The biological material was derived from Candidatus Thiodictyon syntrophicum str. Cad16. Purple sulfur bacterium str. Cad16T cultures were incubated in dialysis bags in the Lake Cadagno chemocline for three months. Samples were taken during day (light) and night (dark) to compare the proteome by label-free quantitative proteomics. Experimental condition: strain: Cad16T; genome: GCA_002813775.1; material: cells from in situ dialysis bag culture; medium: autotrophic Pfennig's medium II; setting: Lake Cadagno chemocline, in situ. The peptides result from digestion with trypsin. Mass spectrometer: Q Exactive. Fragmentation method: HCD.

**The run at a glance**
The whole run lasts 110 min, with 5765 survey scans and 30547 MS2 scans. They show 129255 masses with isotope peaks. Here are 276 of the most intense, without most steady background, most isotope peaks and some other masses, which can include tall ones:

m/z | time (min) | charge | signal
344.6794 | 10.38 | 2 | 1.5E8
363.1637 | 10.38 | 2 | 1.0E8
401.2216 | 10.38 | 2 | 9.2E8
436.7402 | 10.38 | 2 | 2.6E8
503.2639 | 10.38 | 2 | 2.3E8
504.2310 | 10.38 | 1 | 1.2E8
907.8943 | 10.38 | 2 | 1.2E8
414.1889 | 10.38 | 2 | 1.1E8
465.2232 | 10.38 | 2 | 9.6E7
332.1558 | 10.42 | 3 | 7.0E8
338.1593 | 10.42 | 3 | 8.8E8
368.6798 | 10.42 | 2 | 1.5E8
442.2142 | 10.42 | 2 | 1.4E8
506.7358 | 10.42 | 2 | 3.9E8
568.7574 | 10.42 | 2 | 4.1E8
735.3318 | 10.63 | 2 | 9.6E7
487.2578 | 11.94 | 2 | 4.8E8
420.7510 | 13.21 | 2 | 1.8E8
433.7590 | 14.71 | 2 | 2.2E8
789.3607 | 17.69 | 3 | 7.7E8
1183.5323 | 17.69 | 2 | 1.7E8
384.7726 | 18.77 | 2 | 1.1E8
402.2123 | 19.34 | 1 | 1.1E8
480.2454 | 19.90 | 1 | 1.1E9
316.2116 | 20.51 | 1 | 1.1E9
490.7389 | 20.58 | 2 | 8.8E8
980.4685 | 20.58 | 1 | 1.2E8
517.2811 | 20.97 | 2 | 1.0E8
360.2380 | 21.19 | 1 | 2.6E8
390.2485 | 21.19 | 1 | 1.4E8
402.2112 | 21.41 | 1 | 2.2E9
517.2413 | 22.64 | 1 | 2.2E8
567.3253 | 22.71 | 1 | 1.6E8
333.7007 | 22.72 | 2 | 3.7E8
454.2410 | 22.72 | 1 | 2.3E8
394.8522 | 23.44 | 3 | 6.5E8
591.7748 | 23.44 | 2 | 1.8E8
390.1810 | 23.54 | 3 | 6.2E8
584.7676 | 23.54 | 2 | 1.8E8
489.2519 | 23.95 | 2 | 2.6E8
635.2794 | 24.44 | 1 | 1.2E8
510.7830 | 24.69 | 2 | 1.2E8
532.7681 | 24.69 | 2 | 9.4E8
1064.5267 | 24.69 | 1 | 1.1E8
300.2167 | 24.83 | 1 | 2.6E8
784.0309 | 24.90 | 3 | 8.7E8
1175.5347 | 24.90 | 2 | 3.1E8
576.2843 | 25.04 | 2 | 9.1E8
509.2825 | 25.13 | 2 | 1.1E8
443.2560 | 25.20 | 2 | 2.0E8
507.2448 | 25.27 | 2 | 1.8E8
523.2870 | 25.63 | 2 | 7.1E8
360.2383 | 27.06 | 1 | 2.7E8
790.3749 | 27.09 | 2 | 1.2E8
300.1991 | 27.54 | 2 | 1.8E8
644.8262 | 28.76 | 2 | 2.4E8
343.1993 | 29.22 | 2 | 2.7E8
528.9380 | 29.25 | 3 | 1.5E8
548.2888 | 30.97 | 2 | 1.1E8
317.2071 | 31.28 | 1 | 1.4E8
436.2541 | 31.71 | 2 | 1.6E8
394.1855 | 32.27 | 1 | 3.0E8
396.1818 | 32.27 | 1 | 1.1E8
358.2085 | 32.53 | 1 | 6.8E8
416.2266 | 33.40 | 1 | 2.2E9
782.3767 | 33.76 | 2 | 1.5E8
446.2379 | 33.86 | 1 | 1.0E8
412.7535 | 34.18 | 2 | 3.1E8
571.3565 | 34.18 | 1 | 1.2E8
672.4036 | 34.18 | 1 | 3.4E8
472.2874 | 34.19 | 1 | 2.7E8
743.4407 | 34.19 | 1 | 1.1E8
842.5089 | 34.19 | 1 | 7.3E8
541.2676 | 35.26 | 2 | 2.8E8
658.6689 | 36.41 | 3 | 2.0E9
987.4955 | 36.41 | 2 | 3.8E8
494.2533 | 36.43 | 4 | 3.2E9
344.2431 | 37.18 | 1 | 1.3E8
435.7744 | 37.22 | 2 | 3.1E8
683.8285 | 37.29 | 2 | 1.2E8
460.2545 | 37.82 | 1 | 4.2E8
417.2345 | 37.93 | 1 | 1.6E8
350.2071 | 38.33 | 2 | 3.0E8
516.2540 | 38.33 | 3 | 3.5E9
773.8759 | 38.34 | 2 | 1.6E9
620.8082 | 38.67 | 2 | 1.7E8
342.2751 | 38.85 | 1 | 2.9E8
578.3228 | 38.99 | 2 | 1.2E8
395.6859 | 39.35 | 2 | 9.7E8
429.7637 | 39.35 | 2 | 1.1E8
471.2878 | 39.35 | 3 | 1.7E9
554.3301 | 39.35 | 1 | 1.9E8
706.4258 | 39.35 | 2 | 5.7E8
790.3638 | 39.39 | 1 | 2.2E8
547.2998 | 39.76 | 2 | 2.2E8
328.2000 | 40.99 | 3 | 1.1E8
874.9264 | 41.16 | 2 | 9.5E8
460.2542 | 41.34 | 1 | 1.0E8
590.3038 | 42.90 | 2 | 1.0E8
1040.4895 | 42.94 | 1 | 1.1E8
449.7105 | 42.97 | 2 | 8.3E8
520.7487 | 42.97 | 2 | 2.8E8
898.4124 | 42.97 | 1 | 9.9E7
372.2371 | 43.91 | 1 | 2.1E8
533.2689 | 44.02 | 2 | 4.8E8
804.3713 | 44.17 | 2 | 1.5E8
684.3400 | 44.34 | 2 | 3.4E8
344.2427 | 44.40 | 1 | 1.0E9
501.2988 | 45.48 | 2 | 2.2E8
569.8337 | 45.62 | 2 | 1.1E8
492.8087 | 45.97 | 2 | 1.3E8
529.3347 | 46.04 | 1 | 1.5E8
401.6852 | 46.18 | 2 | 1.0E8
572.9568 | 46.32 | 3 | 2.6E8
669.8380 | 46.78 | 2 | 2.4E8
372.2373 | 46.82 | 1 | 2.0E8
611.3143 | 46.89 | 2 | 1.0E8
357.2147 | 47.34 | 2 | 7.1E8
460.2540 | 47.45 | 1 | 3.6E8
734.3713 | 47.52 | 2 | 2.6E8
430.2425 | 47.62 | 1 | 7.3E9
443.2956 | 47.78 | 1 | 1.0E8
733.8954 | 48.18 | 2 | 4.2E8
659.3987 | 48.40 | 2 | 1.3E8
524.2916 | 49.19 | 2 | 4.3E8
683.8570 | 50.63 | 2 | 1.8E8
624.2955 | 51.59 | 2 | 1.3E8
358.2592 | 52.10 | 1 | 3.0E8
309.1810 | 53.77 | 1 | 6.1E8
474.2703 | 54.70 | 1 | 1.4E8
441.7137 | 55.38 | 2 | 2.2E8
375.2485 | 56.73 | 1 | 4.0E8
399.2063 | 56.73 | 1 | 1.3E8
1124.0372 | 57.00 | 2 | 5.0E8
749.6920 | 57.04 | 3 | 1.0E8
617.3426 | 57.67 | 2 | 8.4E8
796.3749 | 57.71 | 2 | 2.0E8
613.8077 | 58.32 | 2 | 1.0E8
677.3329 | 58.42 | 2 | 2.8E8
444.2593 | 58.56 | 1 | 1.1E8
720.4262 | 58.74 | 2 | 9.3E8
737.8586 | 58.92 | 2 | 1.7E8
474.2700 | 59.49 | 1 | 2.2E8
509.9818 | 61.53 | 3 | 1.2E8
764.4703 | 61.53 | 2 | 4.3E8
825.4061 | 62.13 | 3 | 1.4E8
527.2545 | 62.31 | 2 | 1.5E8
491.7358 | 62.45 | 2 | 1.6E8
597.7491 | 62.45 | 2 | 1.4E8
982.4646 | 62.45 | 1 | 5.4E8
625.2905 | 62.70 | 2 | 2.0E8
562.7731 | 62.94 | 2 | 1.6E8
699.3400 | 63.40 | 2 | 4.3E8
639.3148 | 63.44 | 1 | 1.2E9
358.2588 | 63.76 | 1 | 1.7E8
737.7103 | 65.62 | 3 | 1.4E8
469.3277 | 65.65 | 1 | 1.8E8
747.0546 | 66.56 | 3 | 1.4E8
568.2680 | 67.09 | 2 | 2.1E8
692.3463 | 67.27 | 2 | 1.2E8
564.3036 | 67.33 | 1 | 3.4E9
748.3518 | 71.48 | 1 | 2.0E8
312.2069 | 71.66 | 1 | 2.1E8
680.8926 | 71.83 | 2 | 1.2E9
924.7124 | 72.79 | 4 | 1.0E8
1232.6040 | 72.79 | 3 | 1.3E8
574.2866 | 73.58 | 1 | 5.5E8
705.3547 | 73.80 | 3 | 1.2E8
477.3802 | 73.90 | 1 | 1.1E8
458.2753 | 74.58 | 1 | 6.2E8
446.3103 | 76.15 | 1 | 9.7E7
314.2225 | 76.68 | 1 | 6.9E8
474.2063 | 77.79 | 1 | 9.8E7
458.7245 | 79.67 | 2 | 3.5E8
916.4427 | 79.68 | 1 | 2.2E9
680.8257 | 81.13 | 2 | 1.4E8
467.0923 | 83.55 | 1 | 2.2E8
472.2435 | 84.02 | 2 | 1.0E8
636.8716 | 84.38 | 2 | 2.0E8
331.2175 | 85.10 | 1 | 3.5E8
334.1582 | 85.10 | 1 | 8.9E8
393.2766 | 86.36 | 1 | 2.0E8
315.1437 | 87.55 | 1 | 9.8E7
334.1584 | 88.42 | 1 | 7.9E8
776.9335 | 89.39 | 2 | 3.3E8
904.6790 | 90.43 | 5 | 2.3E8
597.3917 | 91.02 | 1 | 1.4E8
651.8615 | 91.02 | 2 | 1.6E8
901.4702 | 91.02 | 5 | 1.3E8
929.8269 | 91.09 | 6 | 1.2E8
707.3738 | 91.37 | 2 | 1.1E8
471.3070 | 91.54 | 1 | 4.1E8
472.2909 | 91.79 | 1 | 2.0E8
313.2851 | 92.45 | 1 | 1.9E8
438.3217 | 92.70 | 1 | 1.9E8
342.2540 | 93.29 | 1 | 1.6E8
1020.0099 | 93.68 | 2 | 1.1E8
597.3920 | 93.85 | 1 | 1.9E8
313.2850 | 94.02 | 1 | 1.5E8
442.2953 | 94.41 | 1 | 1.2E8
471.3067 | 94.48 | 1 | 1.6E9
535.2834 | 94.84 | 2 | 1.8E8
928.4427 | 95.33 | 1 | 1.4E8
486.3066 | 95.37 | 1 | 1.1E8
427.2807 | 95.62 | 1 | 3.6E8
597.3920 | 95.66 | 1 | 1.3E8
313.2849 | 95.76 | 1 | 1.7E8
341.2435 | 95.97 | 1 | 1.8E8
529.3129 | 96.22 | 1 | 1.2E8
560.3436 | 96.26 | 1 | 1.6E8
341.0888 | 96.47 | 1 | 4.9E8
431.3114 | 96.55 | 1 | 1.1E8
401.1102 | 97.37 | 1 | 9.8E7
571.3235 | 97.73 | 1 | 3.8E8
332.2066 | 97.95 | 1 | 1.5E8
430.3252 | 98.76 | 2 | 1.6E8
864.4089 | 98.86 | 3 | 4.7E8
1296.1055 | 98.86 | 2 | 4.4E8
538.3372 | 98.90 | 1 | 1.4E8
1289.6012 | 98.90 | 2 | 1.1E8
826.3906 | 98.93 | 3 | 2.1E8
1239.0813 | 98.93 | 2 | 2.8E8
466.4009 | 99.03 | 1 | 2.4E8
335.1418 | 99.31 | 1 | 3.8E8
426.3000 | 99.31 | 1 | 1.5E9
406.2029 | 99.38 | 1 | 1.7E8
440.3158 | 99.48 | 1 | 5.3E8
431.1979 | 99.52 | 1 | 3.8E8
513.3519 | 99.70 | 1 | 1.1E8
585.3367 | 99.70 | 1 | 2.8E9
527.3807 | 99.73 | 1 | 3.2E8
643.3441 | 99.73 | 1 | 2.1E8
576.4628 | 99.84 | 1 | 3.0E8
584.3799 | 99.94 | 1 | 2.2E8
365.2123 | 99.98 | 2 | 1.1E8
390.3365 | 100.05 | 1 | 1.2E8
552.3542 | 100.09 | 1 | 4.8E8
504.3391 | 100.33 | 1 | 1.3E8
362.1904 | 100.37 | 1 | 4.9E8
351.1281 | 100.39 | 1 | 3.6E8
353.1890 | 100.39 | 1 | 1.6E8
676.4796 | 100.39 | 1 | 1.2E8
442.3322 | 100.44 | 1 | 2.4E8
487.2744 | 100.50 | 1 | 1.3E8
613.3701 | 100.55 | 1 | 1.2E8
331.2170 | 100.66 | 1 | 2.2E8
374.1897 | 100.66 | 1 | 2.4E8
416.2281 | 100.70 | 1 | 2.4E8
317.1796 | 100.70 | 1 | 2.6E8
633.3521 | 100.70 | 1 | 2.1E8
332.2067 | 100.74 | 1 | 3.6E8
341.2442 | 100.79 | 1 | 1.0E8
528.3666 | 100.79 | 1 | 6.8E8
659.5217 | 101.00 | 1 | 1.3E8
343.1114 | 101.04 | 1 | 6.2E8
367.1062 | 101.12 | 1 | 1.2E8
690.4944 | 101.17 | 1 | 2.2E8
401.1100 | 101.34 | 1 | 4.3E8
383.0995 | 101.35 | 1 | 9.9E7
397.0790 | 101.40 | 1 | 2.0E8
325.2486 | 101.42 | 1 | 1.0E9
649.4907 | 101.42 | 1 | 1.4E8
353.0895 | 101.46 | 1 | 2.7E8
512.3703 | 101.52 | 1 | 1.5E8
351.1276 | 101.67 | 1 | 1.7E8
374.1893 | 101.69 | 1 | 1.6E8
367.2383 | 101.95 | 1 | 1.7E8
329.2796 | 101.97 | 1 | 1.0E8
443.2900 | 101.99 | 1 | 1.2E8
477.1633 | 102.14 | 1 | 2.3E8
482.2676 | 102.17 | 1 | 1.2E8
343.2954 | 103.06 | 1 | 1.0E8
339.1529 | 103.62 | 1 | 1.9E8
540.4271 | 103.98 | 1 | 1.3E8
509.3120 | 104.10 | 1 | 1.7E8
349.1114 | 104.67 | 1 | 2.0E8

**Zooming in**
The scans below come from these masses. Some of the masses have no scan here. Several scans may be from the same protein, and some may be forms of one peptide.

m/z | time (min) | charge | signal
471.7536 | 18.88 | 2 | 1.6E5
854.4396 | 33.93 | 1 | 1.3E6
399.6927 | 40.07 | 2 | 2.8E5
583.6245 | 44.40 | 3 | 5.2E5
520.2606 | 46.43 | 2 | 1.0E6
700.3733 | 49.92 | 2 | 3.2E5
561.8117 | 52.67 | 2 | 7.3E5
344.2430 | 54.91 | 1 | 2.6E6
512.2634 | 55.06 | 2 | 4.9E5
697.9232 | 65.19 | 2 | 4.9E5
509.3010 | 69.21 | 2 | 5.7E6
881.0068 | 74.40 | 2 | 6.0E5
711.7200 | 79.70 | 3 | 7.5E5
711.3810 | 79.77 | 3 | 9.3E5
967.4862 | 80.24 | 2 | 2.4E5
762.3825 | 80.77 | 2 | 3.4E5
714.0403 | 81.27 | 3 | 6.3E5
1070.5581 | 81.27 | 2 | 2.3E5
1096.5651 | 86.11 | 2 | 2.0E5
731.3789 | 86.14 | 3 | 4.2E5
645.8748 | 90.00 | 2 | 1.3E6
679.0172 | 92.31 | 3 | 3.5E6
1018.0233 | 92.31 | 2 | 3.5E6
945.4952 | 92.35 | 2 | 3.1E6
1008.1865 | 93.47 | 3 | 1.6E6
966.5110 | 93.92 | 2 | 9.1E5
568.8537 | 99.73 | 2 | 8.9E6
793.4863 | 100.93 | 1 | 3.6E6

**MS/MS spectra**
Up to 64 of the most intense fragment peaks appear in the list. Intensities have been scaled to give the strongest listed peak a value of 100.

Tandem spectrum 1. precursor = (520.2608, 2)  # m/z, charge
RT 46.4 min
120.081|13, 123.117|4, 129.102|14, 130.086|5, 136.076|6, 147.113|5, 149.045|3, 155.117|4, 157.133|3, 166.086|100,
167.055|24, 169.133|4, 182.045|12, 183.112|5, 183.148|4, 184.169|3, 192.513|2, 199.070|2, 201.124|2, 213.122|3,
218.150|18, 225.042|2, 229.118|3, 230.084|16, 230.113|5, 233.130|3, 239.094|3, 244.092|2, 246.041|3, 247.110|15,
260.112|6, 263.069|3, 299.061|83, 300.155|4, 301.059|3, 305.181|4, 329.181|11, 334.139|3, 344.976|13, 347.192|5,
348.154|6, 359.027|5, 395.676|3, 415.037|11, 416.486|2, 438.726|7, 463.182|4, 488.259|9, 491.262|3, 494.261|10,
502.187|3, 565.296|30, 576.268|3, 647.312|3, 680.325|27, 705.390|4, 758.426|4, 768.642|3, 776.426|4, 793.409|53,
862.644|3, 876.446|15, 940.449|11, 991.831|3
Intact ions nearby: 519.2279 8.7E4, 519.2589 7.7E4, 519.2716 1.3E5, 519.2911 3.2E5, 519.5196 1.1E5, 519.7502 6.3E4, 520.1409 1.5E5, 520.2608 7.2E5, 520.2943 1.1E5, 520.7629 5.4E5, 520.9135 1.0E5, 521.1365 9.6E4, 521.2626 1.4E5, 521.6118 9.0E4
Hits:
1. VM[+15.9949]LDAFEAK: confident, 99%
Protein: ATP synthase gamma chain (atpG, A0A2K8UGA9, Candidatus Thiodictyon)
Peak labels: y1 = 147.11, y2 = 218.15, y3 = 347.19, y4 = 494.26, y5 = 565.30, y6 = 680.33, y7 = 793.41, y8 = 940.45, b2 = 247.11, y1-H2O = 129.10, y1-NH3 = 130.09, y2-NH3 = 201.12, y3-H2O = 329.18, y8-CH4SO = 876.45, b2-CH4SO = 183.11, parent-CH4SO(2+) = 488.26, int. LDA = 300.16, int. DAF = 334.14, int. AFE = 348.15, int. DAFE = 463.18, immonium F = 120.08

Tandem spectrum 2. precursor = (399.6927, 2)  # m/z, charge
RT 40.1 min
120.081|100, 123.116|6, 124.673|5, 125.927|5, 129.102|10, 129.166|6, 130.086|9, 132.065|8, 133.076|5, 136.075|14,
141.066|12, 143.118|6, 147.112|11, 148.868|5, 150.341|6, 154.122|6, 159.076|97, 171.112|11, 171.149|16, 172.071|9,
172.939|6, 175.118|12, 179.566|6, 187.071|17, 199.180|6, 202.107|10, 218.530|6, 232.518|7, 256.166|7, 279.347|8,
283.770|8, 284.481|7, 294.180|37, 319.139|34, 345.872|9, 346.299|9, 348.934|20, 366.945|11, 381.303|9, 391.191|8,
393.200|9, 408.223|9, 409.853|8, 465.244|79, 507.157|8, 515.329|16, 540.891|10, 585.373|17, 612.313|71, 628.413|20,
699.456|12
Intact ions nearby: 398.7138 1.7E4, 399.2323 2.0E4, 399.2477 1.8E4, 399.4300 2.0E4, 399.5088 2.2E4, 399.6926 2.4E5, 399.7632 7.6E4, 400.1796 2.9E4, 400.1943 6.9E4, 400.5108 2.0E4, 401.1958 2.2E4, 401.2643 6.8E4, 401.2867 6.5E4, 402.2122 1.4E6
Hits:
1. DAFGNFK: confident, 99%
Protein: Nitrate reductase (THSYN_18895, A0A2K8UCL1, Candidatus Thiodictyon)
Peak labels: y1 = 147.11, y2 = 294.18, y3 = 408.22, y4 = 465.24, y5 = 612.31, b2 = 187.07, y1-H2O = 129.10, y1-NH3 = 130.09, a2 = 159.08, int. GN = 172.07, int. FGN = 319.14, immonium F = 120.08

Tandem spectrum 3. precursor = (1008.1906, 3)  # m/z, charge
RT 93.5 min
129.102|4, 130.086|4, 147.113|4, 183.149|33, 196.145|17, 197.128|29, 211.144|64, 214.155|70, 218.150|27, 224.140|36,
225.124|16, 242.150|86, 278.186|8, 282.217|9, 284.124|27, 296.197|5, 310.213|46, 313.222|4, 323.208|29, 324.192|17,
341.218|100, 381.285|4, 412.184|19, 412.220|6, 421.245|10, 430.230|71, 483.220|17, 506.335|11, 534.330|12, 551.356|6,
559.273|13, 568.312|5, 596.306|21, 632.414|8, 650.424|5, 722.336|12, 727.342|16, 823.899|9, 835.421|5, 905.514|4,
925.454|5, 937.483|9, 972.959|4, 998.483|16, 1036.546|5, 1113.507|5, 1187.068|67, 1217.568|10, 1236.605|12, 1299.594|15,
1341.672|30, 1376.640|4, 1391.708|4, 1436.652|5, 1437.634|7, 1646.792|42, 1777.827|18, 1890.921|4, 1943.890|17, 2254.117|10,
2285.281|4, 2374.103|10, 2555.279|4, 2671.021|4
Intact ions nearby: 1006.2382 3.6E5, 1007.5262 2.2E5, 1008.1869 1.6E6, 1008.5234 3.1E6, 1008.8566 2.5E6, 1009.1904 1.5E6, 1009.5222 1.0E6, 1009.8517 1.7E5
Hits:
1. QLVPLVPGEQAIMPLHWDYIYEPDAK: fairly confident, 90%
Protein: ATP synthase gamma chain (atpG, A0A2K8UGA9, Candidatus Thiodictyon)
Peak labels: y1 = 147.11, y2 = 218.15, y4 = 430.23, y5 = 559.27, y6 = 722.34, y7 = 835.42, y8 = 998.48, y9 = 1113.51, y10 = 1299.59, y11 = 1436.65, y13 = 1646.79, y13(2+) = 823.90, y14 = 1777.83, y15 = 1890.92, y20(2+) = 1187.07, y21(2+) = 1236.61, y23(2+) = 1341.67, b2 = 242.15, b3 = 341.22, b5 = 551.36, b6 = 650.42, y1-H2O = 129.10, y1-NH3 = 130.09, y4-H2O = 412.22, y16-NH3(2+) = 972.96, b2-H2O = 224.14, b2-NH3 = 225.12, b3-H2O = 323.21, b3-NH3 = 324.19, b4-NH3 = 421.25, b5-NH3 = 534.33, b6-H2O = 632.41, a2 = 214.16, a3 = 313.22, int. PL-CO = 183.15, int. VP = 197.13, int. PL = 211.14, int. PGE = 284.12, int. LVP = 310.21, int. PGEQ = 412.18, int. PGEQA = 483.22, int. PGEQAI = 596.31

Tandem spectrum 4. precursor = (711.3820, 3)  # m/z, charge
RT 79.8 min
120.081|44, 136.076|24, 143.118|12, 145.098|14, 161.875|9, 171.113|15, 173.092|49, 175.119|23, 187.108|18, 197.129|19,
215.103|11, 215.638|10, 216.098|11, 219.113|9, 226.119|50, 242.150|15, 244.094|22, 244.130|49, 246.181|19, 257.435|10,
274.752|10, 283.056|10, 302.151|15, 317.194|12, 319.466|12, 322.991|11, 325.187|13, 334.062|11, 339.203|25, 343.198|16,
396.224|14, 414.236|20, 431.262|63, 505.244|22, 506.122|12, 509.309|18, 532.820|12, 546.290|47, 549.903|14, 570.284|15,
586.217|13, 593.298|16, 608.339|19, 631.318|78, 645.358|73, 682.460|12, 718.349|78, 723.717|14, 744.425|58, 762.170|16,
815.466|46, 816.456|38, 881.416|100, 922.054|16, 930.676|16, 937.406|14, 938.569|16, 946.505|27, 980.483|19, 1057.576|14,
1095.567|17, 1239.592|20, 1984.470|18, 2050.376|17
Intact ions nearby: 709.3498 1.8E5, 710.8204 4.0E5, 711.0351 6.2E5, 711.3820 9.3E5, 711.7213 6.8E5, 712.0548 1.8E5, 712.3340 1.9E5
Hits:
1. TAAVALPVVATSAVYSGAADAAR: confident, 99%
Protein: LppC family lipoprotein (THSYN_01495, A0A2K8U2W7, Candidatus Thiodictyon)
Peak labels: y1 = 175.12, y3 = 317.19, y7 = 631.32, y8 = 718.35, y9 = 881.42, y10 = 980.48, y13 = 1239.59, b2 = 173.09, b3 = 244.13, b4 = 343.20, b5 = 414.24, b3-H2O = 226.12, b4-H2O = 325.19, b5-H2O = 396.22, b6-H2O = 509.31, a2 = 145.10, int. SGA = 216.10, int. AAV = 242.15, immonium Y = 136.08

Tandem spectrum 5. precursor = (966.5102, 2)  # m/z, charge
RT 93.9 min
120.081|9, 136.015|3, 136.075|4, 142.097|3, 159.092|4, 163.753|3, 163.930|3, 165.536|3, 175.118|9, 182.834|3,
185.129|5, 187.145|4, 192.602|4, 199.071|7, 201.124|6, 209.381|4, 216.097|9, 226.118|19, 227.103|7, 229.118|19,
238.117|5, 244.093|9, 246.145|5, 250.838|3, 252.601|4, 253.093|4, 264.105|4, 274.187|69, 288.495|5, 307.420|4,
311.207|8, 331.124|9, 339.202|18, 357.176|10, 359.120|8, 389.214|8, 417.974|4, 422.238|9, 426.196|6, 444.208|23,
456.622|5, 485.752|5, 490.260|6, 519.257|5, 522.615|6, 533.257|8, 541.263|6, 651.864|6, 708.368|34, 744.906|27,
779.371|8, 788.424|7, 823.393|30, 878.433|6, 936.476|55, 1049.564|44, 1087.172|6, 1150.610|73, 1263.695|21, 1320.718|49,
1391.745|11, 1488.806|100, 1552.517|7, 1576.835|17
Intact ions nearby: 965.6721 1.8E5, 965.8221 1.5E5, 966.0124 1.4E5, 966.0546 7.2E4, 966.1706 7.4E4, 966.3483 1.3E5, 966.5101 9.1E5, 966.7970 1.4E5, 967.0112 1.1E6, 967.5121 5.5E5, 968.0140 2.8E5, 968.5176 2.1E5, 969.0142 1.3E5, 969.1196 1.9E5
Hits:
1. LDQSPAGLTILDFATDVR: confident, 99%
Protein: Phosphoglycerate mutase (THSYN_20015, A0A2K8UBP7, Candidatus Thiodictyon)
Peak labels: y1 = 175.12, y2 = 274.19, y3 = 389.21, y4 = 490.26, y6 = 708.37, y7 = 823.39, y8 = 936.48, y9 = 1049.56, y10 = 1150.61, y11 = 1263.70, y12 = 1320.72, y13 = 1391.75, y14 = 1488.81, y14(2+) = 744.91, y15(2+) = 788.42, b2 = 229.12, b3 = 357.18, b4 = 444.21, b5 = 541.26, b4-H2O = 426.20, a2 = 201.12, int. QS = 216.10, int. PAG = 226.12, int. DQ = 244.09, int. DQS = 331.12, int. PAGL = 339.20, immonium F = 120.08

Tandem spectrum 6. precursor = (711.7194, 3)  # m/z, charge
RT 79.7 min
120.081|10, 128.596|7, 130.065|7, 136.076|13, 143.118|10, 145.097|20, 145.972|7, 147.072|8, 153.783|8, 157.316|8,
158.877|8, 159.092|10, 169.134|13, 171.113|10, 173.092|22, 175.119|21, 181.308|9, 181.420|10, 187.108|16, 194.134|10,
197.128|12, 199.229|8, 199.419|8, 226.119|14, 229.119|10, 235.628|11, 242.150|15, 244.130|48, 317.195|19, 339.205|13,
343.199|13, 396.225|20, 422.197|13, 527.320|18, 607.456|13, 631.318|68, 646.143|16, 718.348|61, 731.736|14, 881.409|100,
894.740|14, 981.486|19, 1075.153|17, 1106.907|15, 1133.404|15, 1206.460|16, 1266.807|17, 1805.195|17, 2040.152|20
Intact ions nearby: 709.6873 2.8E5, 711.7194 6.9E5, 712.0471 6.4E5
Hits:
1. TAAVALPVVATSAVYSGAADAAR isolated at M+1: fairly confident, 90%
Protein: LppC family lipoprotein (THSYN_01495, A0A2K8U2W7, Candidatus Thiodictyon)
Peak labels: y1 = 175.12, y3 = 317.20, y7 = 631.32, y8 = 718.35, y9 = 881.41, b2 = 173.09, b3 = 244.13, b4 = 343.20, b6 = 527.32, b3-H2O = 226.12, b5-H2O = 396.23, a2 = 145.10, int. AV-CO = 143.12, int. PV-CO = 169.13, int. AV = 171.11, int. PV = 197.13, int. AAV = 242.15, immonium Y = 136.08

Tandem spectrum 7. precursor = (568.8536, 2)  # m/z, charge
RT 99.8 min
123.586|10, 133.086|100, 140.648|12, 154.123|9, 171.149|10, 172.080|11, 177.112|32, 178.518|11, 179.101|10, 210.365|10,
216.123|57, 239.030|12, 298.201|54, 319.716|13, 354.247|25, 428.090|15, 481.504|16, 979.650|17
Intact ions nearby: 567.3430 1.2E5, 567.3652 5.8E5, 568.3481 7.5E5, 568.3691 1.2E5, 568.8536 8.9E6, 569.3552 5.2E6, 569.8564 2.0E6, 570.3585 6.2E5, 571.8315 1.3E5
Hits: none found

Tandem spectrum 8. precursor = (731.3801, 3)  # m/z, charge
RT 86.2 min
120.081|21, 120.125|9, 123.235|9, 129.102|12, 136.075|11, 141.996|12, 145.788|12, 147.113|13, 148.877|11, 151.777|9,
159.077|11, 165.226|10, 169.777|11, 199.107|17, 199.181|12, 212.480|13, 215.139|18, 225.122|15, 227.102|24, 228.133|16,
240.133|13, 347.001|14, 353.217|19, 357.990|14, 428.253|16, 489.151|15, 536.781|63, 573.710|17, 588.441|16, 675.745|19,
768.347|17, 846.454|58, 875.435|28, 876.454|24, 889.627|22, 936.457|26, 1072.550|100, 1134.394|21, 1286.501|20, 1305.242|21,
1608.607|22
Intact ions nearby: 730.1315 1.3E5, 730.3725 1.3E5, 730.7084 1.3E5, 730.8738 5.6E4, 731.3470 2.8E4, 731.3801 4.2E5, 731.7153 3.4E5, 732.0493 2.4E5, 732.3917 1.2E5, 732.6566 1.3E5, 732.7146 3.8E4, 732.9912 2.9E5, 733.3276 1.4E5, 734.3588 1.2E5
Hits:
1. AAGNLYQFALAPETEAVEVAK: tentative, 60%
Protein: LppC family lipoprotein (THSYN_01495, A0A2K8U2W7, Candidatus Thiodictyon), if the peptide is right
Peak labels: y1 = 147.11, y8 = 846.45, y10 = 1072.55, y10(2+) = 536.78, b9 = 936.46, y1-H2O = 129.10, y4-H2O = 428.25, int. ALAP = 353.22, immonium F = 120.08, immonium Y = 136.08

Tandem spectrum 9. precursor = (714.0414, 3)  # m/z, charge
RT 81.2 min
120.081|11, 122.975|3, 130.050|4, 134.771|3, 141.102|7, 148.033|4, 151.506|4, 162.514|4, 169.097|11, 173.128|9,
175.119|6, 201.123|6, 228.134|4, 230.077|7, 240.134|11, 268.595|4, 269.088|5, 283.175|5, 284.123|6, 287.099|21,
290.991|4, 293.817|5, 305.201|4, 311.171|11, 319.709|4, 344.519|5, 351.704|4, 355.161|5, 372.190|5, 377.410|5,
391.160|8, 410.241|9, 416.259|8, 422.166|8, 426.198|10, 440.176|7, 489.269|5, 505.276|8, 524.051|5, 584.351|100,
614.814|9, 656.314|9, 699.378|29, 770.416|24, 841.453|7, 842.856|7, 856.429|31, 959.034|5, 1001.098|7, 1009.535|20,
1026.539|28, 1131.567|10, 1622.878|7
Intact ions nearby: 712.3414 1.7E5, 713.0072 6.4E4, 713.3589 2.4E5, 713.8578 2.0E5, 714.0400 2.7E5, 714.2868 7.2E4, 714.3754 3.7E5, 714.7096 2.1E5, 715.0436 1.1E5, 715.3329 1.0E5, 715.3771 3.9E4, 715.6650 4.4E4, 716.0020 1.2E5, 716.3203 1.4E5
Hits:
1. LGGTLVAEAGFDPAAADPAAAVR: fairly confident, 90%
Protein: LppC family lipoprotein (THSYN_01495, A0A2K8U2W7, Candidatus Thiodictyon)
Peak labels: y1 = 175.12, y4 = 416.26, y6 = 584.35, y7 = 699.38, y8 = 770.42, y9 = 841.45, y11 = 1009.54, y11(2+) = 505.28, b3 = 228.13, b12 = 1131.57, y14-NH3(2+) = 656.31, b4-H2O = 311.17, int. PA-CO = 141.10, int. PA = 169.10, int. PAA = 240.13, int. DPA = 284.12, int. DPAA = 355.16, int. AGFD = 391.16, int. PAAAV = 410.24, int. PAAAD = 426.20, immonium F = 120.08

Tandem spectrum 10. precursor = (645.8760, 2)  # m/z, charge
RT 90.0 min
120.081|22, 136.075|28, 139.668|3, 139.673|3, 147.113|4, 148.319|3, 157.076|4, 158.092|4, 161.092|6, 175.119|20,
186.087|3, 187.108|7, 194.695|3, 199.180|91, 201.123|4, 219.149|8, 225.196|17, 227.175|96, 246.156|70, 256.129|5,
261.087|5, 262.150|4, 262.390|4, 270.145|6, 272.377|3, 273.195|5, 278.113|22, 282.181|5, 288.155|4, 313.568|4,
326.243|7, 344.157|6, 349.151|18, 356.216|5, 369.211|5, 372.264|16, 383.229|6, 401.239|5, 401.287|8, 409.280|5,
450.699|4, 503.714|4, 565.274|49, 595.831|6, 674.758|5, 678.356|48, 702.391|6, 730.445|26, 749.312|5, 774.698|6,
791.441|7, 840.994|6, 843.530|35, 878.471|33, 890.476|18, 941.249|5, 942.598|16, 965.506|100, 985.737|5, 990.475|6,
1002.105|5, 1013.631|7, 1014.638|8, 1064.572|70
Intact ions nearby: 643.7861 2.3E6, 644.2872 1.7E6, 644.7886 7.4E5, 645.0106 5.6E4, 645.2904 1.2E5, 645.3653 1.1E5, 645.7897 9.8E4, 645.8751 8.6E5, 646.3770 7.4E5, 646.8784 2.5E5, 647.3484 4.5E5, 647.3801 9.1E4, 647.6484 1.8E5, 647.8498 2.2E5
Hits:
1. LLVSSLLGFDAR: confident, 99%
Protein: Phosphoglycerate mutase (THSYN_20015, A0A2K8UBP7, Candidatus Thiodictyon)
Peak labels: y1 = 175.12, y2 = 246.16, y5 = 565.27, y6 = 678.36, y7 = 791.44, y8 = 878.47, y9 = 965.51, y10 = 1064.57, b2 = 227.18, b3 = 326.24, y1-NH3 = 158.09, y3-NH3 = 344.16, a2 = 199.18, int. VS = 187.11, int. SL = 201.12, int. SSL-H2O = 270.15, int. SSL = 288.16, int. SSLL = 401.24, immonium F = 120.08

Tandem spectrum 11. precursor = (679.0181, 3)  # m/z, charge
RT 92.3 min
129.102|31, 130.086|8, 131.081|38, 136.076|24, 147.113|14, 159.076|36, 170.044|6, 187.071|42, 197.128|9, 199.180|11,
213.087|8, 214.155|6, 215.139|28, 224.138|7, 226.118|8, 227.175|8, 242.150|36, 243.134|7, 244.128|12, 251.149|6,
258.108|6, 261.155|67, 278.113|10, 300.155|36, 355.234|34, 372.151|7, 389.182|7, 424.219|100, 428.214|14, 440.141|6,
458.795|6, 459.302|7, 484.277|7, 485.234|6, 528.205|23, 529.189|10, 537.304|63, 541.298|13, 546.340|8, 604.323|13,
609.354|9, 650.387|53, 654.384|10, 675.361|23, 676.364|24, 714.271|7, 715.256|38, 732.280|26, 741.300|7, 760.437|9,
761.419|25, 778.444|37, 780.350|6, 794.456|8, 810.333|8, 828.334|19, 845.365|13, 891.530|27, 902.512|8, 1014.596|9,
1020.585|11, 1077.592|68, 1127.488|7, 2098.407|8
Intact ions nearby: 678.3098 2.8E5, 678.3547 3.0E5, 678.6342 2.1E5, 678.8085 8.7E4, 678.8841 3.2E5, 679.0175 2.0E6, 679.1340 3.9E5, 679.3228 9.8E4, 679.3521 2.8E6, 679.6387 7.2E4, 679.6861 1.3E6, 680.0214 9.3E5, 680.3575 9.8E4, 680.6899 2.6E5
Hits:
1. SASDNAGELIGELQLIYNK: confident, 99%
Protein: ATP synthase gamma chain (atpG, A0A2K8UGA9, Candidatus Thiodictyon)
Peak labels: y1 = 147.11, y2 = 261.16, y2(2+) = 131.08, y3 = 424.22, y4 = 537.30, y5 = 650.39, y6 = 778.44, y7 = 891.53, y9 = 1077.59, b2 = 159.08, b8 = 732.28, b9 = 845.37, y1-H2O = 129.10, y1-NH3 = 130.09, y2-NH3 = 244.13, y6-NH3 = 761.42, b6-H2O = 528.21, b6-NH3 = 529.19, b8-H2O = 714.27, b8-NH3 = 715.26, b9-NH3 = 828.33, b12-NH3 = 1127.49, int. GE = 187.07, int. LI-CO = 199.18, int. LQ-CO = 214.16, int. EL-CO = 215.14, int. LI = 227.18, int. LQ = 242.15, int. EL = 243.13, int. AGE = 258.11, int. YN = 278.11, int. GEL = 300.16, int. LQL = 355.23, int. NAGE = 372.15, int. GELQ = 428.21, int. ELQL = 484.28, immonium Y = 136.08

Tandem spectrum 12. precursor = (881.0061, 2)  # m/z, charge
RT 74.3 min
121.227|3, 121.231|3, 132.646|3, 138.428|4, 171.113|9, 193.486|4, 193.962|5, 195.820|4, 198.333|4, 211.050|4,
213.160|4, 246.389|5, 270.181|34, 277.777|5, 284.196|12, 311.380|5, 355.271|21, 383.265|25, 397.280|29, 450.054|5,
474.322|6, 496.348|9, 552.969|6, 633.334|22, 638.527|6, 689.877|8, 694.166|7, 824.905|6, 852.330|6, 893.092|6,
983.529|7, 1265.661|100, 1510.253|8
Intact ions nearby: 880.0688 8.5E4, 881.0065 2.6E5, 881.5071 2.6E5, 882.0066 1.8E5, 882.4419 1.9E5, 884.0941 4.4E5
Hits:
1. VAVILPAGGPVADAANAVR: fairly confident, 90%
Protein: LppC family lipoprotein (THSYN_01495, A0A2K8U2W7, Candidatus Thiodictyon)
Peak labels: y10 = 983.53, y14 = 1265.66, y14(2+) = 633.33, y15(2+) = 689.88, b2 = 171.11, b3 = 270.18, b4 = 383.27, b5 = 496.35, a4 = 355.27, int. VI = 213.16, int. AVI = 284.20, int. AVIL = 397.28

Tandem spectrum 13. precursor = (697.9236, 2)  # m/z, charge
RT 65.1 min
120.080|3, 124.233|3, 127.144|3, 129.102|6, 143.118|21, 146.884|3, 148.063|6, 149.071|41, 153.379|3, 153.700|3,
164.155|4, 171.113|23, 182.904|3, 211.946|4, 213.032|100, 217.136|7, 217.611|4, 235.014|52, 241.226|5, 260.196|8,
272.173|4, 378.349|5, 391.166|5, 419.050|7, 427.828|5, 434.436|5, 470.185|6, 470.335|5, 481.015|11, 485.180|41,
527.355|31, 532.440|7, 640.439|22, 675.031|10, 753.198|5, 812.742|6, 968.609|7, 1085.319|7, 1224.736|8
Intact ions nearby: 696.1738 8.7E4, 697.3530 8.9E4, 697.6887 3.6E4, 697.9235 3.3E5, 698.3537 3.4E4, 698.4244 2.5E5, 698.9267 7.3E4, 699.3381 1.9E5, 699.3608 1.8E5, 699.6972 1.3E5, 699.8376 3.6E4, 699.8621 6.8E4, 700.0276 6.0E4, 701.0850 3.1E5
Hits:
1. AVAGGATQVIGPLLK: fairly confident, 90%
Protein: LppC family lipoprotein (THSYN_01495, A0A2K8U2W7, Candidatus Thiodictyon)
Peak labels: y2 = 260.20, y4 = 470.34, y5 = 527.36, y6 = 640.44, y9 = 968.61, y13 = 1224.74, b2 = 171.11, y1-H2O = 129.10, a2 = 143.12

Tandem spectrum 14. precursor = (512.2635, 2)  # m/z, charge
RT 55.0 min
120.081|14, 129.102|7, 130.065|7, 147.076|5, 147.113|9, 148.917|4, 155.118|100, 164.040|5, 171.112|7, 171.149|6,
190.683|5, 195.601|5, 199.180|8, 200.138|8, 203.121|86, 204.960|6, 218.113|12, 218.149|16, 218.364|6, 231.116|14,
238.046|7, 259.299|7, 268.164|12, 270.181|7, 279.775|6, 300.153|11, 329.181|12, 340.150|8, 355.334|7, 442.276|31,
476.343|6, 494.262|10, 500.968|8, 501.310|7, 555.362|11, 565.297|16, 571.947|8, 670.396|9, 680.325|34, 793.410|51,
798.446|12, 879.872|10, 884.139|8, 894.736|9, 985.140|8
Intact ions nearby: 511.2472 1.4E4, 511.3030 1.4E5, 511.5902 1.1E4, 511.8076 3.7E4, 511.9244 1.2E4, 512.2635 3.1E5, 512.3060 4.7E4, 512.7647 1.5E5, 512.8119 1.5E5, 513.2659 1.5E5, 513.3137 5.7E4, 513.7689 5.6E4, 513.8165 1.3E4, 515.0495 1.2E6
Compared with scan 1, this peptide measures about 15.99 Da lighter. Recurring here: that scan's y1, y2, y4, y5, y6 and y7. Moved by the same mass: scan 1's b2 to 231.12.
Hits:
1. VMLDAFEAK: confident, 99%
Protein: ATP synthase gamma chain (atpG, A0A2K8UGA9, Candidatus Thiodictyon)
Peak labels: y1 = 147.11, y2 = 218.15, y4 = 494.26, y5 = 565.30, y6 = 680.33, y7 = 793.41, b2 = 231.12, y1-H2O = 129.10, y2-H2O = 200.14, y3-H2O = 329.18, a2 = 203.12, int. LDA = 300.15, immonium F = 120.08

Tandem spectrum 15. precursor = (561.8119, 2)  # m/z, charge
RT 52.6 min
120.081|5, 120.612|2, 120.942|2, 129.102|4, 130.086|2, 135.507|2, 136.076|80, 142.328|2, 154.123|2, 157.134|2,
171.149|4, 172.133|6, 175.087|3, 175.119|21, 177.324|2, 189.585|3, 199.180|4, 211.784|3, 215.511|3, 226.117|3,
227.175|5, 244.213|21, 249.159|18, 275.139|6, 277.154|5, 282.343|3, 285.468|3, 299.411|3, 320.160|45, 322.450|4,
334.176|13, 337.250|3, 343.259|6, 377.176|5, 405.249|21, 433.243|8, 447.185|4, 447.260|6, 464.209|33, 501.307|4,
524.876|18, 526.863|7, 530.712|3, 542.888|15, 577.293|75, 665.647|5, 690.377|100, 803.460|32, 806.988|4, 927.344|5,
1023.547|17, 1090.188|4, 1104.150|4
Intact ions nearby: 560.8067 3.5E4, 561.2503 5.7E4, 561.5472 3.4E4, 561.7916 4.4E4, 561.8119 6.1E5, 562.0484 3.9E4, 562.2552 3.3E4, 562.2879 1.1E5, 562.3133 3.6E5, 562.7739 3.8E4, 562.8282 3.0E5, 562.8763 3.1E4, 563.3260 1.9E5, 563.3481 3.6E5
Hits:
1. VGYIIISSDR: confident, 99%
Protein: ATP synthase gamma chain (atpG, A0A2K8UGA9, Candidatus Thiodictyon)
Peak labels: y1 = 175.12, y3 = 377.18, y4 = 464.21, y5 = 577.29, y6 = 690.38, y7 = 803.46, y9 = 1023.55, b3 = 320.16, b4 = 433.24, y4-NH3 = 447.19, a2 = 129.10, a4 = 405.25, int. II-CO = 199.18, int. II = 227.18, int. YI-CO = 249.16, int. YI = 277.15, int. GYI = 334.18, int. GYII = 447.26, immonium Y = 136.08

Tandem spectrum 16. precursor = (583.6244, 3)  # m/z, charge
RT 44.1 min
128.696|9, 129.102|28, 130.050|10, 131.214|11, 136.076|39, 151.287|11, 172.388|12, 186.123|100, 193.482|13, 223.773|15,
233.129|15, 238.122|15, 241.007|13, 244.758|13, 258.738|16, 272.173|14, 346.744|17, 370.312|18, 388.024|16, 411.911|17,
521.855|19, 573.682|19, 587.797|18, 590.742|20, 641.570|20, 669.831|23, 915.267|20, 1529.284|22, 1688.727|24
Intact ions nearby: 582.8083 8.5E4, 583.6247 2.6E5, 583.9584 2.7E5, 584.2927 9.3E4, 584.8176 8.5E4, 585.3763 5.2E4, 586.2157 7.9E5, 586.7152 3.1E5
Hits: unknown

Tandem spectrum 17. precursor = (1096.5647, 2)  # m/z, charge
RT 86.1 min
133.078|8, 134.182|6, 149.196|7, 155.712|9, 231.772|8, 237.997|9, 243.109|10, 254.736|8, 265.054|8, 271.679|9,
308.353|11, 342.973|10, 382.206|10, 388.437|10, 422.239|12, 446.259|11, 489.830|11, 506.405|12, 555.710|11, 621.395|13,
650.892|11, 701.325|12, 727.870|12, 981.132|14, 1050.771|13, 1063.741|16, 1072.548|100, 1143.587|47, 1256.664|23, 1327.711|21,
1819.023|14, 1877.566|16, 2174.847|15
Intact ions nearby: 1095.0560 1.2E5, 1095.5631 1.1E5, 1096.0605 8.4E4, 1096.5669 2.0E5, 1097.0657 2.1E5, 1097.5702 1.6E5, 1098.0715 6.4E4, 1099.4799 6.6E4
Hits:
1. AAGNLYQFALAPETEAVEVAK: fairly confident, 90%
Protein: LppC family lipoprotein (THSYN_01495, A0A2K8U2W7, Candidatus Thiodictyon)
Peak labels: y4 = 446.26, y10 = 1072.55, y11 = 1143.59, y12 = 1256.66, y13 = 1327.71, b7-NH3 = 701.33, int. AGN = 243.11

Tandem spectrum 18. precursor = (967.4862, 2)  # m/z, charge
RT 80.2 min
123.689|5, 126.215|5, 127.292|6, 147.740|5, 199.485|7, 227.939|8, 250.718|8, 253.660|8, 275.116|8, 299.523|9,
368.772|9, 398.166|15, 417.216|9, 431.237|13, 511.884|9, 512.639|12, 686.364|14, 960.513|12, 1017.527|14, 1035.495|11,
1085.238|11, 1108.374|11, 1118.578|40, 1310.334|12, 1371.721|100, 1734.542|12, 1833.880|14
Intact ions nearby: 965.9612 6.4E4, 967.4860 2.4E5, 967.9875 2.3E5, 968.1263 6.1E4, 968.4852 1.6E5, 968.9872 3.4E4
Hits:
1. DAGATFPGVTGTLSIDAQGR: fairly confident, 90%
Protein: LppC family lipoprotein (THSYN_01495, A0A2K8U2W7, Candidatus Thiodictyon)
Peak labels: y4 = 431.24, y9 = 960.51, y10 = 1017.53, y11 = 1118.58, y14 = 1371.72, y14(2+) = 686.36, b5-H2O = 398.17, int. ATFP = 417.22

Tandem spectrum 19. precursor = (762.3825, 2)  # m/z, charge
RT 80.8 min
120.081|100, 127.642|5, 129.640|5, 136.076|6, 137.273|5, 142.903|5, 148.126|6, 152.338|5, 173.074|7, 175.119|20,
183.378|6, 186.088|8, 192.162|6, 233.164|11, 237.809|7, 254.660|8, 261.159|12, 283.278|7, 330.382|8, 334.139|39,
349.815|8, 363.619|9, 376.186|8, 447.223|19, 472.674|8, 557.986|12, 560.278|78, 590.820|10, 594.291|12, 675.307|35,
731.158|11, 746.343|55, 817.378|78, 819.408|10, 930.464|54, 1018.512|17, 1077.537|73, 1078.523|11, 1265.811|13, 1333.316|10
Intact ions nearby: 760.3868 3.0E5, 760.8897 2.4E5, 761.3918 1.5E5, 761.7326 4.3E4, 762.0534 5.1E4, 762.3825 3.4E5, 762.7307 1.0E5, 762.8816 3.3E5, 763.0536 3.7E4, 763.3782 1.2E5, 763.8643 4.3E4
Hits:
1. ADFLFLAADGEQAR: confident, 99%
Protein: LppC family lipoprotein (THSYN_01495, A0A2K8U2W7, Candidatus Thiodictyon)
Peak labels: y1 = 175.12, y5 = 560.28, y6 = 675.31, y7 = 746.34, y8 = 817.38, y9 = 930.46, y10 = 1077.54, b3 = 334.14, b4 = 447.22, b5 = 594.29, int. FL-CO = 233.16, int. FL = 261.16, int. DFL = 376.19, immonium F = 120.08

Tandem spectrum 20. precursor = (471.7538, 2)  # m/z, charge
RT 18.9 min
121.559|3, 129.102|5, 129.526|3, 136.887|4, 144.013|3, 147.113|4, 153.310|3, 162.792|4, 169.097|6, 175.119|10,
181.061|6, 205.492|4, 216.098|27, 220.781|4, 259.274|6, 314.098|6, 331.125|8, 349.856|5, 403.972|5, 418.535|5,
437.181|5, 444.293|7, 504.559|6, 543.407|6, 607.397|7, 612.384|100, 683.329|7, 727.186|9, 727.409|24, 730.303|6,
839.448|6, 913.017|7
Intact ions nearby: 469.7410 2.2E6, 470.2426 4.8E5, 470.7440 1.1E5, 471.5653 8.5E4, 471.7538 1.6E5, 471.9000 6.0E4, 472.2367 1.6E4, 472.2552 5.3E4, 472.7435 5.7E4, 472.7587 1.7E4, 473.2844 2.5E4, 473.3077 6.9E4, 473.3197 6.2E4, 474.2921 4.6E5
Hits:
1. GSADPVAGLR: fairly confident, 90%
Protein: Iron-sulfur cluster assembly accessory protein (THSYN_20155, A0A2K8UBS8, Candidatus Thiodictyon)
Peak labels: y1 = 175.12, y6 = 612.38, y7 = 727.41, b3 = 216.10, b4 = 331.13

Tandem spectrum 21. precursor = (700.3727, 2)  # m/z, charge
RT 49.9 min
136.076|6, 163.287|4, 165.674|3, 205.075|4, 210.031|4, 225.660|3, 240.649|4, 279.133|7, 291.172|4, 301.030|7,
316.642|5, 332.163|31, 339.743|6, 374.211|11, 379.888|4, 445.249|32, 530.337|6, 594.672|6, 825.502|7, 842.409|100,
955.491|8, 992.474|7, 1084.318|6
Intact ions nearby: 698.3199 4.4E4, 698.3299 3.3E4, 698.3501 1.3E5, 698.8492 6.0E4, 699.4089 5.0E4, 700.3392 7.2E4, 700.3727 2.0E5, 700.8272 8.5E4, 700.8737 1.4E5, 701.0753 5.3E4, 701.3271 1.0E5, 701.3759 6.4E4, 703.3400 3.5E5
Hits:
1. ALM[+15.9949]LIPQGEAGQR: fairly confident, 90%
Protein: LppC family lipoprotein (THSYN_01495, A0A2K8U2W7, Candidatus Thiodictyon)
Peak labels: y8 = 842.41, y9 = 955.49, b3 = 332.16, b4 = 445.25, int. LM[+15.9949]L = 374.21

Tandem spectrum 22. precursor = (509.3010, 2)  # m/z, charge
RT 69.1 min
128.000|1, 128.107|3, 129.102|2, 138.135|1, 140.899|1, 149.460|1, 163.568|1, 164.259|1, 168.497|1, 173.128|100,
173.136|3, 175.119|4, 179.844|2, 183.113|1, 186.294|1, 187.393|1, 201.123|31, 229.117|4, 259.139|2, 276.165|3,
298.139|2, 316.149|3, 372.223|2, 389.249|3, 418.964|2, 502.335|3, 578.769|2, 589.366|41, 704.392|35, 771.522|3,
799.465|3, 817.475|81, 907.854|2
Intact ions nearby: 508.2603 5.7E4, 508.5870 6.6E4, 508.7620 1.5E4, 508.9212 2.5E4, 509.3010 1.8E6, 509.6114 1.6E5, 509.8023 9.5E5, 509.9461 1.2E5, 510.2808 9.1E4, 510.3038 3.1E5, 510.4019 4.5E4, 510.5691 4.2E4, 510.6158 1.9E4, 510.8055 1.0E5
Hits:
1. TVLDSLLTR: confident, 99%
Protein: ATP synthase gamma chain (atpG, A0A2K8UGA9, Candidatus Thiodictyon)
Peak labels: y1 = 175.12, y2 = 276.17, y3 = 389.25, y4 = 502.34, y5 = 589.37, y6 = 704.39, y7 = 817.48, b2 = 201.12, y2-NH3 = 259.14, y3-NH3 = 372.22, y7-H2O = 799.47, b2-H2O = 183.11, a2 = 173.13, int. LD = 229.12, int. LDS-H2O = 298.14, int. LDS = 316.15

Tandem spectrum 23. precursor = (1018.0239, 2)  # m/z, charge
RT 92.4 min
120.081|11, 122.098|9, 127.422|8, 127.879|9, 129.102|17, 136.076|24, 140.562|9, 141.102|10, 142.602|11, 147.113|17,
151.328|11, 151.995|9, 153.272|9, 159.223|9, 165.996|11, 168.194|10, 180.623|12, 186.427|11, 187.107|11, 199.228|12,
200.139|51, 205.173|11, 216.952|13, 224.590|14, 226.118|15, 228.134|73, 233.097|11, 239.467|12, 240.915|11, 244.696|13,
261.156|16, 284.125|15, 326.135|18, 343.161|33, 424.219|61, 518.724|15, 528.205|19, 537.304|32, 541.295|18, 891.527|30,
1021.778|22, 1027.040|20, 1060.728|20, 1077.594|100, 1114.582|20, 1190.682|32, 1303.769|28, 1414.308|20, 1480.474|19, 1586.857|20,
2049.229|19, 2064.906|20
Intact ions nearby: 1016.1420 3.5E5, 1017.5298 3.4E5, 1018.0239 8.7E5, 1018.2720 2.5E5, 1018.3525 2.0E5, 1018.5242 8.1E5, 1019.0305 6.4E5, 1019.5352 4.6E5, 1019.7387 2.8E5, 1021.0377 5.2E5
Same neutral mass as scan 11, in a different charge state and at about the same time. Shared peaks include scan 11's y1, y2, y3, y4, y7 and y9.
Hits:
1. SASDNAGELIGELQLIYNK: fairly confident, 90%
Protein: ATP synthase gamma chain (atpG, A0A2K8UGA9, Candidatus Thiodictyon)
Peak labels: y1 = 147.11, y2 = 261.16, y3 = 424.22, y4 = 537.30, y7 = 891.53, y9 = 1077.59, y10 = 1190.68, y11 = 1303.77, y1-H2O = 129.10, b6-H2O = 528.21, immonium Y = 136.08

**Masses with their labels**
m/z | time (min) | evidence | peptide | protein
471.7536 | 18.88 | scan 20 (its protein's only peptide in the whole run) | GSADPVAGLR | Iron-sulfur cluster assembly accessory protein (A0A2K8UBS8) (rests on one peptide)
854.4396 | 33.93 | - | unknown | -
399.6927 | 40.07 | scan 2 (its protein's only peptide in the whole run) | DAFGNFK | Nitrate reductase (A0A2K8UCL1) (rests on one peptide)
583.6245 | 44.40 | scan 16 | unknown | -
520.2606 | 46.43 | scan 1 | VM[+15.9949]LDAFEAK | atpG
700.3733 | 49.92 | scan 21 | ALM[+15.9949]LIPQGEAGQR | LppC family lipoprotein (A0A2K8U2W7)
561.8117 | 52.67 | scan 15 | VGYIIISSDR | atpG
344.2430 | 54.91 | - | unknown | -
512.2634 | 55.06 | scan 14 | VMLDAFEAK | atpG
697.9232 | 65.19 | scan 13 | AVAGGATQVIGPLLK | LppC family lipoprotein (A0A2K8U2W7)
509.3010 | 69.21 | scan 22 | TVLDSLLTR | atpG
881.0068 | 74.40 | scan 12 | VAVILPAGGPVADAANAVR | LppC family lipoprotein (A0A2K8U2W7)
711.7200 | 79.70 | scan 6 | TAAVALPVVATSAVYSGAADAAR isolated at M+1 | LppC family lipoprotein (A0A2K8U2W7)
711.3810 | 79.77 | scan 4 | TAAVALPVVATSAVYSGAADAAR | LppC family lipoprotein (A0A2K8U2W7)
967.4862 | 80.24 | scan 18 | DAGATFPGVTGTLSIDAQGR | LppC family lipoprotein (A0A2K8U2W7)
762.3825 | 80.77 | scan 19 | ADFLFLAADGEQAR | LppC family lipoprotein (A0A2K8U2W7)
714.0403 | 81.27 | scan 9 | LGGTLVAEAGFDPAAADPAAAVR | LppC family lipoprotein (A0A2K8U2W7)
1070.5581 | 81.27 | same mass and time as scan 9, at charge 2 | LGGTLVAEAGFDPAAADPAAAVR | LppC family lipoprotein (A0A2K8U2W7)
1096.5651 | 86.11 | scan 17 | AAGNLYQFALAPETEAVEVAK | LppC family lipoprotein (A0A2K8U2W7)
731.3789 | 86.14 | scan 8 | AAGNLYQFALAPETEAVEVAK (uncertain) | LppC family lipoprotein (A0A2K8U2W7), if the peptide is right
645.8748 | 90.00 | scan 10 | LLVSSLLGFDAR | Phosphoglycerate mutase (A0A2K8UBP7)
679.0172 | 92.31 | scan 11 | SASDNAGELIGELQLIYNK | atpG
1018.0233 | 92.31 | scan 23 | SASDNAGELIGELQLIYNK | atpG
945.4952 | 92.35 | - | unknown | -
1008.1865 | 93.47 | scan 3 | QLVPLVPGEQAIMPLHWDYIYEPDAK | atpG
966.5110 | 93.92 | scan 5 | LDQSPAGLTILDFATDVR | Phosphoglycerate mutase (A0A2K8UBP7)
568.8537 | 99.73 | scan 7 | unknown | -
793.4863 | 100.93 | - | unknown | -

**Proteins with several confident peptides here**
- Scans 1, 3, 11, 14, 15, 22 and 23: 5 peptides of ATP synthase gamma chain (atpG, A0A2K8UGA9, Candidatus Thiodictyon). These scans cover residues 77-86, 156-164, 188-222 and 249-267 of its 287 residues.
- Scans 4, 6, 9, 12, 13, 17, 18, 19 and 21: 8 peptides of LppC family lipoprotein (THSYN_01495, A0A2K8U2W7, Candidatus Thiodictyon). These scans cover residues 56-74, 110-124, 152-172, 182-194, 206-228, 236-249, 257-279 and 343-362 of its 432 residues. Scan 8 may belong here too.
- Scans 5 and 10: 2 peptides of Phosphoglycerate mutase (THSYN_20015, A0A2K8UBP7, Candidatus Thiodictyon). These scans cover residues 157-168 and 174-191 of its 224 residues.